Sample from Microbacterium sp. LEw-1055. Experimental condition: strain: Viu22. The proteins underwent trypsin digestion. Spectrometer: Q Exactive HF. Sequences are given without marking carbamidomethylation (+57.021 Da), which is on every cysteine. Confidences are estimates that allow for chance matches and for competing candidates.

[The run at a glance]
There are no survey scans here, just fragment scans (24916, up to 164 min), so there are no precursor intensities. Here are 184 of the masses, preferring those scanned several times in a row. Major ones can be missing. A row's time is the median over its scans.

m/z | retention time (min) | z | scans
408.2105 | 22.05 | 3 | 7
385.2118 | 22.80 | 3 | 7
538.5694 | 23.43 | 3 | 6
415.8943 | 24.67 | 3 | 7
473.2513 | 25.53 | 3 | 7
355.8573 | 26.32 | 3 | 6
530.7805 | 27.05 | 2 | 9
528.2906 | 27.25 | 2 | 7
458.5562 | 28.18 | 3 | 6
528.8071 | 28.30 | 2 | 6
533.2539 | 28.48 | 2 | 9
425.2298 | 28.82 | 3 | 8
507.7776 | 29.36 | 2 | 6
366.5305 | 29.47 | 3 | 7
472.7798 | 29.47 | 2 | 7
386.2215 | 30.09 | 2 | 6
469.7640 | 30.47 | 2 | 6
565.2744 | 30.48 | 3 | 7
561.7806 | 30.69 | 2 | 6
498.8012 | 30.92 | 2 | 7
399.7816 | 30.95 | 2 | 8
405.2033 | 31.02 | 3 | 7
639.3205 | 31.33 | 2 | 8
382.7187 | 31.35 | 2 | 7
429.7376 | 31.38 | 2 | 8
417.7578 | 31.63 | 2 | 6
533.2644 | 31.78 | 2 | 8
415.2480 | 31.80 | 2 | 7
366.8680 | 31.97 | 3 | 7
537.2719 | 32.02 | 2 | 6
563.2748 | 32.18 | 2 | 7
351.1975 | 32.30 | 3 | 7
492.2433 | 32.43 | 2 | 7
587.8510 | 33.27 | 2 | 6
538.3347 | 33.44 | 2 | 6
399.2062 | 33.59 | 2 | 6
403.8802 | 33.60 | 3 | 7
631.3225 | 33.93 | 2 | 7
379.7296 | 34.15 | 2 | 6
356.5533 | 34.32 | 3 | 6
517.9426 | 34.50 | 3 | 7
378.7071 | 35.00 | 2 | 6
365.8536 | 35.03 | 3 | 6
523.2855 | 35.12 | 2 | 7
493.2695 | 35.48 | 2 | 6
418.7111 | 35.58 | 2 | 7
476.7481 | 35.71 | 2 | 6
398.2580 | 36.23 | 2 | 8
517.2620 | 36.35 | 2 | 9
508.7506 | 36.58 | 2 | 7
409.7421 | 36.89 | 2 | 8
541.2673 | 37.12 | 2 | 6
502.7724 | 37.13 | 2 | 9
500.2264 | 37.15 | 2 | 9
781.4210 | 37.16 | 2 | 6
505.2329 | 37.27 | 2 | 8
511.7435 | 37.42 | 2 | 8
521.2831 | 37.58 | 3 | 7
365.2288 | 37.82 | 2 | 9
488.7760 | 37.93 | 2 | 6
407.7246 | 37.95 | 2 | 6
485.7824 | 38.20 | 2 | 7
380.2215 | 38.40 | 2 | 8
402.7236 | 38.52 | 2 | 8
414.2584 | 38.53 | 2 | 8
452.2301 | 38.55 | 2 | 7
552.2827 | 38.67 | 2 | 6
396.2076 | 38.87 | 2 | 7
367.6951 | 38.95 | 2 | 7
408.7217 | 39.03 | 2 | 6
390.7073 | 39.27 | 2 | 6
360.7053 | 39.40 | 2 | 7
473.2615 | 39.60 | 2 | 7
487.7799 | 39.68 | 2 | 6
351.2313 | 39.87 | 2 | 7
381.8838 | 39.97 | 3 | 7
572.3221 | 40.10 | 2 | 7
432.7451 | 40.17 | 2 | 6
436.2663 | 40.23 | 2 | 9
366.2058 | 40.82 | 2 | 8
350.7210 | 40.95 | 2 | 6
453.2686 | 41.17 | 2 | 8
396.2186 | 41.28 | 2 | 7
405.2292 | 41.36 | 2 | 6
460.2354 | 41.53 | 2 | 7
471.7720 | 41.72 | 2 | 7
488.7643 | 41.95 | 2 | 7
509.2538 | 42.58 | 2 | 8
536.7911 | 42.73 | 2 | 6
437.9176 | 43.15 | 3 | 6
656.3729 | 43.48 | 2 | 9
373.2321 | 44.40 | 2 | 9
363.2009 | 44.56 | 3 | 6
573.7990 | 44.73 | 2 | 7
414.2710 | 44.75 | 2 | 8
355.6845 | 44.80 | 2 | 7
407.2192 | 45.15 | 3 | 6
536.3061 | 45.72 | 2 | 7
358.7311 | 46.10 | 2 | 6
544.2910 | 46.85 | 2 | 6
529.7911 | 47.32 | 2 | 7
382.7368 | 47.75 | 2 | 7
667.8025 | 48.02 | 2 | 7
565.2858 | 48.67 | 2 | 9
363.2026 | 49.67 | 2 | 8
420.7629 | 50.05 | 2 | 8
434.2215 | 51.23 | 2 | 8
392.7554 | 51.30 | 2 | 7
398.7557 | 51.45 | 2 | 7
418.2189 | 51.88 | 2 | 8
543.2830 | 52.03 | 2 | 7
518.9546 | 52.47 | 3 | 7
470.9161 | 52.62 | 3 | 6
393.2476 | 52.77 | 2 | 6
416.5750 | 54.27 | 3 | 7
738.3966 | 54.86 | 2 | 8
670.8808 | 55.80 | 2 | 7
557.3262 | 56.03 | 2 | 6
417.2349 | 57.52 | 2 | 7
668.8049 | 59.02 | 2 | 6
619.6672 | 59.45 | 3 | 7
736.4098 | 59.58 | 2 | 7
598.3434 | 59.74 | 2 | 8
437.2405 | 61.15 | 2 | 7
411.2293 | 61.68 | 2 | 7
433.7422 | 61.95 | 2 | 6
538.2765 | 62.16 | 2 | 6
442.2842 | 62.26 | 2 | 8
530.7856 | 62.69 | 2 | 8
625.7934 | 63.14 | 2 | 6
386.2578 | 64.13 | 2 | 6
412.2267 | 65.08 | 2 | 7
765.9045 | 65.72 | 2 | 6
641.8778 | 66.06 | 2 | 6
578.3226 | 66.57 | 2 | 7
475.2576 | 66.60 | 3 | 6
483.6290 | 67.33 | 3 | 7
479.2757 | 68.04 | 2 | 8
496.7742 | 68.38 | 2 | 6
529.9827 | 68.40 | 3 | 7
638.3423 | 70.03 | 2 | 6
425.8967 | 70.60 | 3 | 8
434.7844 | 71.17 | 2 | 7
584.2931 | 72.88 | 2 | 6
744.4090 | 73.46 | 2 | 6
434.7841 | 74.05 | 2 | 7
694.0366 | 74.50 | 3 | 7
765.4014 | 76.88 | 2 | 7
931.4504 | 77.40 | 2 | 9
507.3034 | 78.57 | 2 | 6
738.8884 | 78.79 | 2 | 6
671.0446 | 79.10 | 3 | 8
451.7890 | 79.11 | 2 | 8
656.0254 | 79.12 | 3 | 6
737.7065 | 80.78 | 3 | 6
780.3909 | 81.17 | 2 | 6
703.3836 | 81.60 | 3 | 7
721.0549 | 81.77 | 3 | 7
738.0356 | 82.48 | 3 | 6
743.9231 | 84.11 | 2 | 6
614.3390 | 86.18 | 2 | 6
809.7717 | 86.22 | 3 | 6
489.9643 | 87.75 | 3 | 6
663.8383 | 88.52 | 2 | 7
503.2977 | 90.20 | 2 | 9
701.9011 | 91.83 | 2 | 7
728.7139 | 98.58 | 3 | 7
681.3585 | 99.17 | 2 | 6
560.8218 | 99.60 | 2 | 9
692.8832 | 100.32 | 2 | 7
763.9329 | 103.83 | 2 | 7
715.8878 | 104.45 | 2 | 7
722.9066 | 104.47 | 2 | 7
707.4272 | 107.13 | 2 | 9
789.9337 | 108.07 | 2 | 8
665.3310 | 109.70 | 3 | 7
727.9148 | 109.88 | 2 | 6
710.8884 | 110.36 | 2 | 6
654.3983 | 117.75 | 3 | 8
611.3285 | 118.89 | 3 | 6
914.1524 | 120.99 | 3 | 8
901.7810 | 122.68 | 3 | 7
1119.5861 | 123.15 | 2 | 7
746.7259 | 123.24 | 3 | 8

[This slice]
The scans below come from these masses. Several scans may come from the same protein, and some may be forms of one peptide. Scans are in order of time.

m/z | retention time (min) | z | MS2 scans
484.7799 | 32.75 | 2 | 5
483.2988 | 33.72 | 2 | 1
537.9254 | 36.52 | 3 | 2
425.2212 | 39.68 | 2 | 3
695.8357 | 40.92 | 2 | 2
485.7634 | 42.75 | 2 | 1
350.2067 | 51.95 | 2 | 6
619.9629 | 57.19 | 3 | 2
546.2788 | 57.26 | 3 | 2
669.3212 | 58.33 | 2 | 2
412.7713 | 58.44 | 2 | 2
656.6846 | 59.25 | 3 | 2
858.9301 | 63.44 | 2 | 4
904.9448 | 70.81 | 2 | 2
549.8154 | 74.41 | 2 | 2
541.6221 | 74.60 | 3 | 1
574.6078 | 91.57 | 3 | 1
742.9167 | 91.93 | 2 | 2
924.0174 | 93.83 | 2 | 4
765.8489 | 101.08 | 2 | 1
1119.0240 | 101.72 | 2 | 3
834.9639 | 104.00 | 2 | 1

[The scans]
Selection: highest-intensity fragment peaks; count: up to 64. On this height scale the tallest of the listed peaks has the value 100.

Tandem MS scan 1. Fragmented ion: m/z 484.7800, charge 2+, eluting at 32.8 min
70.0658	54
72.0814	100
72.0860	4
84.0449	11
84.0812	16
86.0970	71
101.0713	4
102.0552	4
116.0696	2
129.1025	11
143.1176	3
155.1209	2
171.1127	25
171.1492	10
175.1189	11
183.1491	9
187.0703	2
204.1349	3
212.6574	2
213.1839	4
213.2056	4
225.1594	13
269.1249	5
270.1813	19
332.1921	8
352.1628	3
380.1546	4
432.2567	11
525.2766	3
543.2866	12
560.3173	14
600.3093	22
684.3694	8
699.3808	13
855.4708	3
Proposed peptide: IGVVGPNGAGK, 99%
Peak annotations: imm(P) at 70.0658, imm(V) at 72.0814, imm(K-NH3) at 84.0812, imm(L/I) at 86.0970, y1-H2O at 129.1025, a2 at 143.1176, b2 at 171.1127, y2 at 204.1349, GPN internal at 269.1249, b3 at 270.1813, y4 at 332.1921, y6 at 543.2866, y7 at 600.3093, y8 at 699.3808, y10 at 855.4708

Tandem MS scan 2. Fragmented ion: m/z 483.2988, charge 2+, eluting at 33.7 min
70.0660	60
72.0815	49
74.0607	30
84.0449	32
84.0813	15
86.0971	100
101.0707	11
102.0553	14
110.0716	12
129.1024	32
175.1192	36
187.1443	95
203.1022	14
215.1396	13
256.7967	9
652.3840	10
Proposed peptide: TLVQHVIR, 90%
Peak annotations: imm(V) at 72.0815, a1 at 74.0607, imm(Q-NH3) at 84.0449, imm(L/I) at 86.0971, imm(Q) at 101.0707, imm(H) at 110.0716, y1 at 175.1192, a2 at 187.1443, b2 at 215.1396, y5 at 652.3840

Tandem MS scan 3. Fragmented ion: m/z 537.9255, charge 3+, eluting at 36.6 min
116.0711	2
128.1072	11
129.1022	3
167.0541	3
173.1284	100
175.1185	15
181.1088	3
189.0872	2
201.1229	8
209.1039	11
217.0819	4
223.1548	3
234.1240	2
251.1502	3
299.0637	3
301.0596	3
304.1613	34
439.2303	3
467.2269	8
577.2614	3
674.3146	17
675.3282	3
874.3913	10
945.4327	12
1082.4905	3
Proposed peptide: SISEIHAAEPSADER, 99%
Peak annotations: a2 at 173.1284, y1 at 175.1185, HA-CO internal at 181.1088, SE-CO internal at 189.0872, b2 at 201.1229, HA internal at 209.1039, SE internal at 217.0819, IH-CO internal at 223.1548, IH internal at 251.1502, y2 at 304.1613, SEIH internal at 467.2269, y5 at 577.2614, y6 at 674.3146, y8 at 874.3913, y9 at 945.4327, y10 at 1082.4905

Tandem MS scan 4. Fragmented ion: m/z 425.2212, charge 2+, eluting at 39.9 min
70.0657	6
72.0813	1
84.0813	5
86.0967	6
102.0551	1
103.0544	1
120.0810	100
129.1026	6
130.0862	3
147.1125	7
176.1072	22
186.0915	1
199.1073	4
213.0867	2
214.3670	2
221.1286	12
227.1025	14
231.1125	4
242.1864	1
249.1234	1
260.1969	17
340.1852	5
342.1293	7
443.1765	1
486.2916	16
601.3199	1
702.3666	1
Proposed peptide: FTDPEIK, 99%
Peak annotations: imm(P) at 70.0657, imm(K-NH3) at 84.0813, imm(L/I) at 86.0967, imm(E) at 102.0551, imm(F) at 120.0810, y1-H2O at 129.1026, y1-NH3 at 130.0862, y1 at 147.1125, PE-CO internal at 199.1073, DP internal at 213.0867, a2 at 221.1286, PE internal at 227.1025, b2-H2O at 231.1125, y2-H2O at 242.1864, b2 at 249.1234, y2 at 260.1969, PEI internal at 340.1852, DPE internal at 342.1293, TDPE internal at 443.1765, y4 at 486.2916, y5 at 601.3199, y6 at 702.3666

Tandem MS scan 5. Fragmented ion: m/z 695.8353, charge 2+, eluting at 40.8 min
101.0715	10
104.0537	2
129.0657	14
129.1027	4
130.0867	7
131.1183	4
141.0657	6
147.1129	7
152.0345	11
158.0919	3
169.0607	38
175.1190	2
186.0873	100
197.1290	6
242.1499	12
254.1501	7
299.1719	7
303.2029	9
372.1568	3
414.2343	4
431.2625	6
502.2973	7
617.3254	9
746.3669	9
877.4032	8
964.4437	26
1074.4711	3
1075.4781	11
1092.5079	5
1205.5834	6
Proposed peptide: GQIQSMEDAQGVK, 99%
Peak annotations: imm(Q) at 101.0715, imm(M) at 104.0537, y1-H2O at 129.1027, y1-NH3 at 130.0867, y1 at 147.1129, a2 at 158.0919, b2-NH3 at 169.0607, b2 at 186.0873, QI internal at 242.1499, b3 at 299.1719, y3 at 303.2029, y4-NH3 at 414.2343, y4 at 431.2625, y5 at 502.2973, y6 at 617.3254, y7 at 746.3669, y8 at 877.4032, y9 at 964.4437, y10-NH3 at 1075.4781, y10 at 1092.5079, y11 at 1205.5834

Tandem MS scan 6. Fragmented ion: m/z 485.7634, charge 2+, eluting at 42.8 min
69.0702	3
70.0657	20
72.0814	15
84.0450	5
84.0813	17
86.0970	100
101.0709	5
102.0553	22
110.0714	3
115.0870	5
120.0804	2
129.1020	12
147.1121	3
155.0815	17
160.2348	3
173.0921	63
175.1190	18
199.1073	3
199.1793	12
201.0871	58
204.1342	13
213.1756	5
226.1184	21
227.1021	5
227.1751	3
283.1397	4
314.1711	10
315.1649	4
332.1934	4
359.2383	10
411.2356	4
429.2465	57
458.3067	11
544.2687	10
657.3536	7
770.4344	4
Proposed peptide: AELLDPQGK, 99%
Peak annotations: imm(P) at 70.0657, imm(E-H2O) at 84.0450, imm(K-NH3) at 84.0813, imm(L/I) at 86.0970, imm(Q) at 101.0709, imm(E) at 102.0553, y1-H2O at 129.1020, y1 at 147.1121, a2 at 173.0921, LL-CO internal at 199.1793, b2 at 201.0871, y2 at 204.1342, PQ internal at 226.1184, LL internal at 227.1751, PQG internal at 283.1397, b3 at 314.1711, y3-NH3 at 315.1649, y3 at 332.1934, y4-H2O at 411.2356, y4 at 429.2465, y5 at 544.2687, y6 at 657.3536, y7 at 770.4344

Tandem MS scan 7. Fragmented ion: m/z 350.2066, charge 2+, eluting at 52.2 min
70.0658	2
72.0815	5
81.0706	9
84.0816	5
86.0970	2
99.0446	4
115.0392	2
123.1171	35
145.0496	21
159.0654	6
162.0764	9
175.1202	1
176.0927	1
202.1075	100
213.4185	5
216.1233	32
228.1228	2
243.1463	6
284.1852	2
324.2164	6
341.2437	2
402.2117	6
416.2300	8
Proposed peptide: unknown

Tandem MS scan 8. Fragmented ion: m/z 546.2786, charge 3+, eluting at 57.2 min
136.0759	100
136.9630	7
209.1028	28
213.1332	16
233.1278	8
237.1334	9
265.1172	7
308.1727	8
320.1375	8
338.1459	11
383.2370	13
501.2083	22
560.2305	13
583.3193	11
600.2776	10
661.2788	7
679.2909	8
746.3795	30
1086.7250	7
Proposed peptide: TPYSETVIYEAHVK, 90%
Peak annotations: imm(Y) at 136.0759, AH internal at 209.1028, HV internal at 237.1334, AHV internal at 308.1727, EAH-H2O internal at 320.1375, EAH internal at 338.1459, y3 at 383.2370, YEAH internal at 501.2083, b5-H2O at 560.2305, y5 at 583.3193, b6-H2O at 661.2788, b6 at 679.2909, y6 at 746.3795

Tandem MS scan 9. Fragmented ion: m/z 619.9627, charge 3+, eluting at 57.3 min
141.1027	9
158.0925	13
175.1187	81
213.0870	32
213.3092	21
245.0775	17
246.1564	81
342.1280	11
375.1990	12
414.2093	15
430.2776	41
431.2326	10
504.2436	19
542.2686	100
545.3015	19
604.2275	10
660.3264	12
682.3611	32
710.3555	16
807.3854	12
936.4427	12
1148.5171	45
Proposed peptide: ARGEQPAPDEFDDALAR, 99%
Peak annotations: y1-NH3 at 158.0925, y1 at 175.1187, PD internal at 213.0870, DE internal at 245.0775, y2 at 246.1564, PDE internal at 342.1280, b4 at 414.2093, y4 at 430.2776, b5 at 542.2686, y5 at 545.3015, PDEFD internal at 604.2275, y6 at 660.3264, a7 at 682.3611, b7 at 710.3555, y8 at 936.4427, y10 at 1148.5171

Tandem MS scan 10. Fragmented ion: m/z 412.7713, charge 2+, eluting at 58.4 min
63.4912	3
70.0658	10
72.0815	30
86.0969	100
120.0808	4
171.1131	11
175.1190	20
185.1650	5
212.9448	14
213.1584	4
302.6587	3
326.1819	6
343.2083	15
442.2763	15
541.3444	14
Proposed peptide: LGLVVPAR, 99%
Peak annotations: imm(P) at 70.0658, imm(V) at 72.0815, imm(L/I) at 86.0969, b2 at 171.1131, y1 at 175.1190, LV-CO internal at 185.1650, LV internal at 213.1584, y3-NH3 at 326.1819, y3 at 343.2083, y4 at 442.2763, y5 at 541.3444

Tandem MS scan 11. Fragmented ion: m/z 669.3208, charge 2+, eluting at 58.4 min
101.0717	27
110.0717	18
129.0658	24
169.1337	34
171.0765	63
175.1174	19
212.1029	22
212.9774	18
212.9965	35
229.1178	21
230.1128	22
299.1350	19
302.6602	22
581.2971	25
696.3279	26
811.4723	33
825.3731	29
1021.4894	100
Proposed peptide: GATSPVEDFTTGR, 99%
Peak annotations: a2 at 101.0717, b2 at 129.0658, y1 at 175.1174, b3-H2O at 212.1029, VE internal at 229.1178, b3 at 230.1128, b4-H2O at 299.1350, y5 at 581.2971, y6 at 696.3279, y7 at 825.3731, y9 at 1021.4894

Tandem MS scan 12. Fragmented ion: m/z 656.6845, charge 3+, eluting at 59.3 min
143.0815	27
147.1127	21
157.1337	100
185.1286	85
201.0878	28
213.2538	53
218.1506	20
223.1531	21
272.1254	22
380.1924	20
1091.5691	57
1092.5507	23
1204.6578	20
Proposed peptide: LAAELEHLSTTGREEIAK, 90%
Peak annotations: AA internal at 143.0815, y1 at 147.1127, a2 at 157.1337, b2 at 185.1286, AE internal at 201.0878, y2 at 218.1506, AAE internal at 272.1254, LEH internal at 380.1924, y10 at 1091.5691, y11 at 1204.6578

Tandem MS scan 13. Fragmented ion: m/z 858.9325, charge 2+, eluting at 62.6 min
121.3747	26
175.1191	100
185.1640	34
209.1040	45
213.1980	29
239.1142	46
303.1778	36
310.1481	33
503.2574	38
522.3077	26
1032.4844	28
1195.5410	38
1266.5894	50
Proposed peptide: LVTHAYDVLSDAEQR, 90%
Peak annotations: y1 at 175.1191, a2 at 185.1640, HA internal at 209.1040, TH internal at 239.1142, y2 at 303.1778, y4 at 503.2574, b5 at 522.3077, y9 at 1032.4844, y10 at 1195.5410, y11 at 1266.5894

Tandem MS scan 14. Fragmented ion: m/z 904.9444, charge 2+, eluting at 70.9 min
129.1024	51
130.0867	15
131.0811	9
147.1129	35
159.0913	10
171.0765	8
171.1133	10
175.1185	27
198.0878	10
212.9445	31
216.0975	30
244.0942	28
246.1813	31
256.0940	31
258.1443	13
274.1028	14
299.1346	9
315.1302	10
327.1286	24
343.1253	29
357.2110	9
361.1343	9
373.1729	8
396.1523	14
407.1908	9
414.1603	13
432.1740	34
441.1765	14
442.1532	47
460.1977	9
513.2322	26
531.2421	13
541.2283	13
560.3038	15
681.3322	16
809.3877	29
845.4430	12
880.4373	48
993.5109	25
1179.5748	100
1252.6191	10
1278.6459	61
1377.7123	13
Proposed peptide: ASDSAVVGELAQGTNYAR, 99%
Peak annotations: a2 at 131.0811, AV internal at 171.1133, y1 at 175.1185, TN-H2O internal at 198.0878, TN internal at 216.0975, b3-H2O at 256.0940, SAV internal at 258.1443, b3 at 274.1028, b4-H2O at 343.1253, SAVV internal at 357.2110, b4 at 361.1343, DSAV internal at 373.1729, b5-H2O at 414.1603, b5 at 432.1740, b6-H2O at 513.2322, b6 at 531.2421, y6 at 681.3322, y7 at 809.3877, y8 at 880.4373, y9 at 993.5109, y11 at 1179.5748, y12 at 1278.6459, y13 at 1377.7123

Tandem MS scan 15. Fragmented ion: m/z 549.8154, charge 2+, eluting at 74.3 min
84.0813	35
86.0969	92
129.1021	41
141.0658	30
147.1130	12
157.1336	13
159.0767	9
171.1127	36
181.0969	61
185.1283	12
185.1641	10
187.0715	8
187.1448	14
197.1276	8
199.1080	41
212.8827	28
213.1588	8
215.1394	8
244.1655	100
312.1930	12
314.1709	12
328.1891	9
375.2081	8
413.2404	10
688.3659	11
Proposed peptide: PTIVVDVMPK, 99%
Peak annotations: imm(K-NH3) at 84.0813, imm(L/I) at 86.0969, y1-H2O at 129.1021, y1 at 147.1130, a2 at 171.1127, b2-H2O at 181.0969, IV-CO internal at 185.1641, TI-CO internal at 187.1448, TI-H2O internal at 197.1276, b2 at 199.1080, IV internal at 213.1588, TI internal at 215.1394, y2 at 244.1655, b3 at 312.1930, VVD internal at 314.1709, y3 at 375.2081, VVDV internal at 413.2404, y6 at 688.3659

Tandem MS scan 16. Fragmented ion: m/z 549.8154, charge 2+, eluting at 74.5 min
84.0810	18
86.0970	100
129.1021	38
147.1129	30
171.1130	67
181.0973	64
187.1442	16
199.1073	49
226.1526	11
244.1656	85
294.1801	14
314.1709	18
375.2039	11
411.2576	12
Same precursor as scan 15 and at about the same time. Recurring here: that scan's b2, y1, y2 and y3.
Proposed peptide: PTIVVDVMPK, 99%
Peak annotations: imm(K-NH3) at 84.0810, imm(L/I) at 86.0970, y1-H2O at 129.1021, y1 at 147.1129, a2 at 171.1130, b2-H2O at 181.0973, b2 at 199.1073, y2-H2O at 226.1526, y2 at 244.1656, b3-H2O at 294.1801, VVD internal at 314.1709, y3 at 375.2039, b4 at 411.2576

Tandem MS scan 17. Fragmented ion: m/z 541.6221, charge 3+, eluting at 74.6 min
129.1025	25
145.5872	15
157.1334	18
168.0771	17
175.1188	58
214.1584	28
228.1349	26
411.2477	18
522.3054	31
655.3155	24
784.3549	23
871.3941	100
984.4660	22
Proposed peptide: QGLLAGVISEEDVHR, 90%
Peak annotations: b2-H2O at 168.0771, y1 at 175.1188, AGV internal at 228.1349, y3 at 411.2477, b6-H2O at 522.3054, y5 at 655.3155, y6 at 784.3549, y7 at 871.3941, y8 at 984.4660

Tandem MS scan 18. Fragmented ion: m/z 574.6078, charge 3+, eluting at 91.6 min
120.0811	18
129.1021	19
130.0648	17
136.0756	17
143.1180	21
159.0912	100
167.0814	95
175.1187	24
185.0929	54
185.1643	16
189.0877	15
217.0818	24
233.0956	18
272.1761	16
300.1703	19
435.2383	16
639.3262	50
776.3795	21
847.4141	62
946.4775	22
Proposed peptide: EMSEWLVAHGFPYR, 90%
Peak annotations: imm(F) at 120.0811, imm(Y) at 136.0756, imm(W) at 159.0912, y1 at 175.1187, SE-CO internal at 189.0877, SE internal at 217.0818, a2 at 233.0956, WL-CO internal at 272.1761, WL internal at 300.1703, y3 at 435.2383, y5 at 639.3262, y6 at 776.3795, y7 at 847.4141, y8 at 946.4775

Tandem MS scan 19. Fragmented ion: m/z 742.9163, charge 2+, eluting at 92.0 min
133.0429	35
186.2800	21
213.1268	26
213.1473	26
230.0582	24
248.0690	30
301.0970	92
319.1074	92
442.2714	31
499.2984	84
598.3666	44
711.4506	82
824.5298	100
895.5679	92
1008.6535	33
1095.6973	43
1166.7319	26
Proposed peptide: CSAASLAILVGPVAR, 99%
Peak annotations: a1 at 133.0429, b2-H2O at 230.0582, b2 at 248.0690, b3-H2O at 301.0970, b3 at 319.1074, y4 at 442.2714, y5 at 499.2984, y6 at 598.3666, y7 at 711.4506, y8 at 824.5298, y9 at 895.5679, y10 at 1008.6535, y11 at 1095.6973, y12 at 1166.7319

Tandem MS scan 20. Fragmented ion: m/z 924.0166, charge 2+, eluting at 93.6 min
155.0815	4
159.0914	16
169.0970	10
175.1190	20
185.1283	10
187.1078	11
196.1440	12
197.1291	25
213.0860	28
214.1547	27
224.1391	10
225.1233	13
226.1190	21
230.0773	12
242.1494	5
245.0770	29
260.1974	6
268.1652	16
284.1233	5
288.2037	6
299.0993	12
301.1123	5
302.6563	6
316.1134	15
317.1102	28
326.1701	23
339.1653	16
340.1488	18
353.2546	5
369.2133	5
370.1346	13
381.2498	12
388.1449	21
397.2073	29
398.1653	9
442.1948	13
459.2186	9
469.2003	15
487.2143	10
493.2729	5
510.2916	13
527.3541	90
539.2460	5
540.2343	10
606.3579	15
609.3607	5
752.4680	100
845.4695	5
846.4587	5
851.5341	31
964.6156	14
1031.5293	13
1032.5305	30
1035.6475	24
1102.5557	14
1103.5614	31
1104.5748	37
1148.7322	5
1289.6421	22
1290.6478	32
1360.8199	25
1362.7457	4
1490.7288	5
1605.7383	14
Proposed peptide: VSGGDAPDIAIVPQPGLLK, 99%
Peak annotations: b2-H2O at 169.0970, b2 at 187.1078, b3-H2O at 226.1190, GGD internal at 230.0773, y2 at 260.1974, PGL internal at 268.1652, DAP internal at 284.1233, GGDA internal at 301.1123, SGGD internal at 317.1102, PDI internal at 326.1701, AIVP internal at 381.2498, APDI internal at 397.2073, b5-H2O at 398.1653, a6 at 459.2186, b6-H2O at 469.2003, b6 at 487.2143, PQPGL internal at 493.2729, PDIAI internal at 510.2916, y5 at 527.3541, PQPGLL internal at 606.3579, PDIAIV internal at 609.3607, y7 at 752.4680, y8 at 851.5341, y9 at 964.6156, y10 at 1035.6475, y11 at 1148.7322, y13 at 1360.8199

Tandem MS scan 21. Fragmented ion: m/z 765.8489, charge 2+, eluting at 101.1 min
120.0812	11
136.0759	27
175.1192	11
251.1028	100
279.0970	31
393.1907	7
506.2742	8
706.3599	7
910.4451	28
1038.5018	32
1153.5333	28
Proposed peptide: DYVDGAGFAELMSR, 99%
Peak annotations: imm(F) at 120.0812, imm(Y) at 136.0759, y1 at 175.1192, a2 at 251.1028, b2 at 279.0970, y3 at 393.1907, y4 at 506.2742, y6 at 706.3599, y8 at 910.4451, y10 at 1038.5018, y11 at 1153.5333

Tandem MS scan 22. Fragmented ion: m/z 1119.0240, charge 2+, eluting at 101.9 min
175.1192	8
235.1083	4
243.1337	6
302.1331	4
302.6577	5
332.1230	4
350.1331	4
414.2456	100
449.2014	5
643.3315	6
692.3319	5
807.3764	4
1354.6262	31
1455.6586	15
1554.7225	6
Proposed peptide: LGYDSFVTPSTVYDYDPAAR, 90%
Peak annotations: y1 at 175.1192, SF internal at 235.1083, DSF-H2O internal at 332.1230, DSF internal at 350.1331, y4 at 414.2456, b4 at 449.2014, y6 at 692.3319, y7 at 807.3764, y12 at 1354.6262, y13 at 1455.6586, y14 at 1554.7225

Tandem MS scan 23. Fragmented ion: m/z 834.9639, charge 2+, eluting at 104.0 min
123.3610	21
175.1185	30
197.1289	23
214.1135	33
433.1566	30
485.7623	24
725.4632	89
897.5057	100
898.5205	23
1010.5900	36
Proposed peptide: SSEEIILGDLPAGIVR, 90%
Peak annotations: y1 at 175.1185, b4 at 433.1566, y7 at 725.4632, y9 at 897.5057, y10 at 1010.5900

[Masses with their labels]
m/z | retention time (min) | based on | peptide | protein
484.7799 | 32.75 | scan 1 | IGVVGPNGAGK | -
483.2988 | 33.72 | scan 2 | TLVQHVIR | -
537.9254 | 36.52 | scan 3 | SISEIHAAEPSADER | -
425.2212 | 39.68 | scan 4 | FTDPEIK | Sugar ABC transporter substrate-binding protein (A0A2T7WZ50)
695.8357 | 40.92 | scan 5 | GQIQSMEDAQGVK | -
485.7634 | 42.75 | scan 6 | AELLDPQGK | purS
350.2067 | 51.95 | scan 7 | not assigned | -
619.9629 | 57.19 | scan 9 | ARGEQPAPDEFDDALAR | -
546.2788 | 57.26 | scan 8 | TPYSETVIYEAHVK | -
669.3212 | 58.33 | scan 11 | GATSPVEDFTTGR | -
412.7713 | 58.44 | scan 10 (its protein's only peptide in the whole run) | LGLVVPAR | Transcriptional regulator (A0A147F066) (rests on one peptide)
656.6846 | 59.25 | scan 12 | LAAELEHLSTTGREEIAK | -
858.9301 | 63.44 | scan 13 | LVTHAYDVLSDAEQR | -
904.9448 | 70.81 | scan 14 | ASDSAVVGELAQGTNYAR | -
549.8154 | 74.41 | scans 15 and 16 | PTIVVDVMPK | purS
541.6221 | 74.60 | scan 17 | QGLLAGVISEEDVHR | -
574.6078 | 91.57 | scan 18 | EMSEWLVAHGFPYR | -
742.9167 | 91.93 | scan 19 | CSAASLAILVGPVAR | -
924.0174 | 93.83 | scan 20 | VSGGDAPDIAIVPQPGLLK | Sugar ABC transporter substrate-binding protein (A0A2T7WZ50)
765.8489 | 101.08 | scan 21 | DYVDGAGFAELMSR | -
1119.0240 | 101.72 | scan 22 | LGYDSFVTPSTVYDYDPAAR | -
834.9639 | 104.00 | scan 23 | SSEEIILGDLPAGIVR | -

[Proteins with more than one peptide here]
- Scans 4 and 20: 2 peptides of Sugar ABC transporter substrate-binding protein (DC432_01075, A0A2T7WZ50, Microbacterium testaceum). These scans cover residues 89-107 and 235-241 of its 443 residues.
- Scans 6, 15 and 16: 2 peptides of Phosphoribosylformylglycinamidine synthase subunit PurS (purS, A0A147EN25, Microbacterium testaceum). These scans cover residues 2-20 of its 82 residues.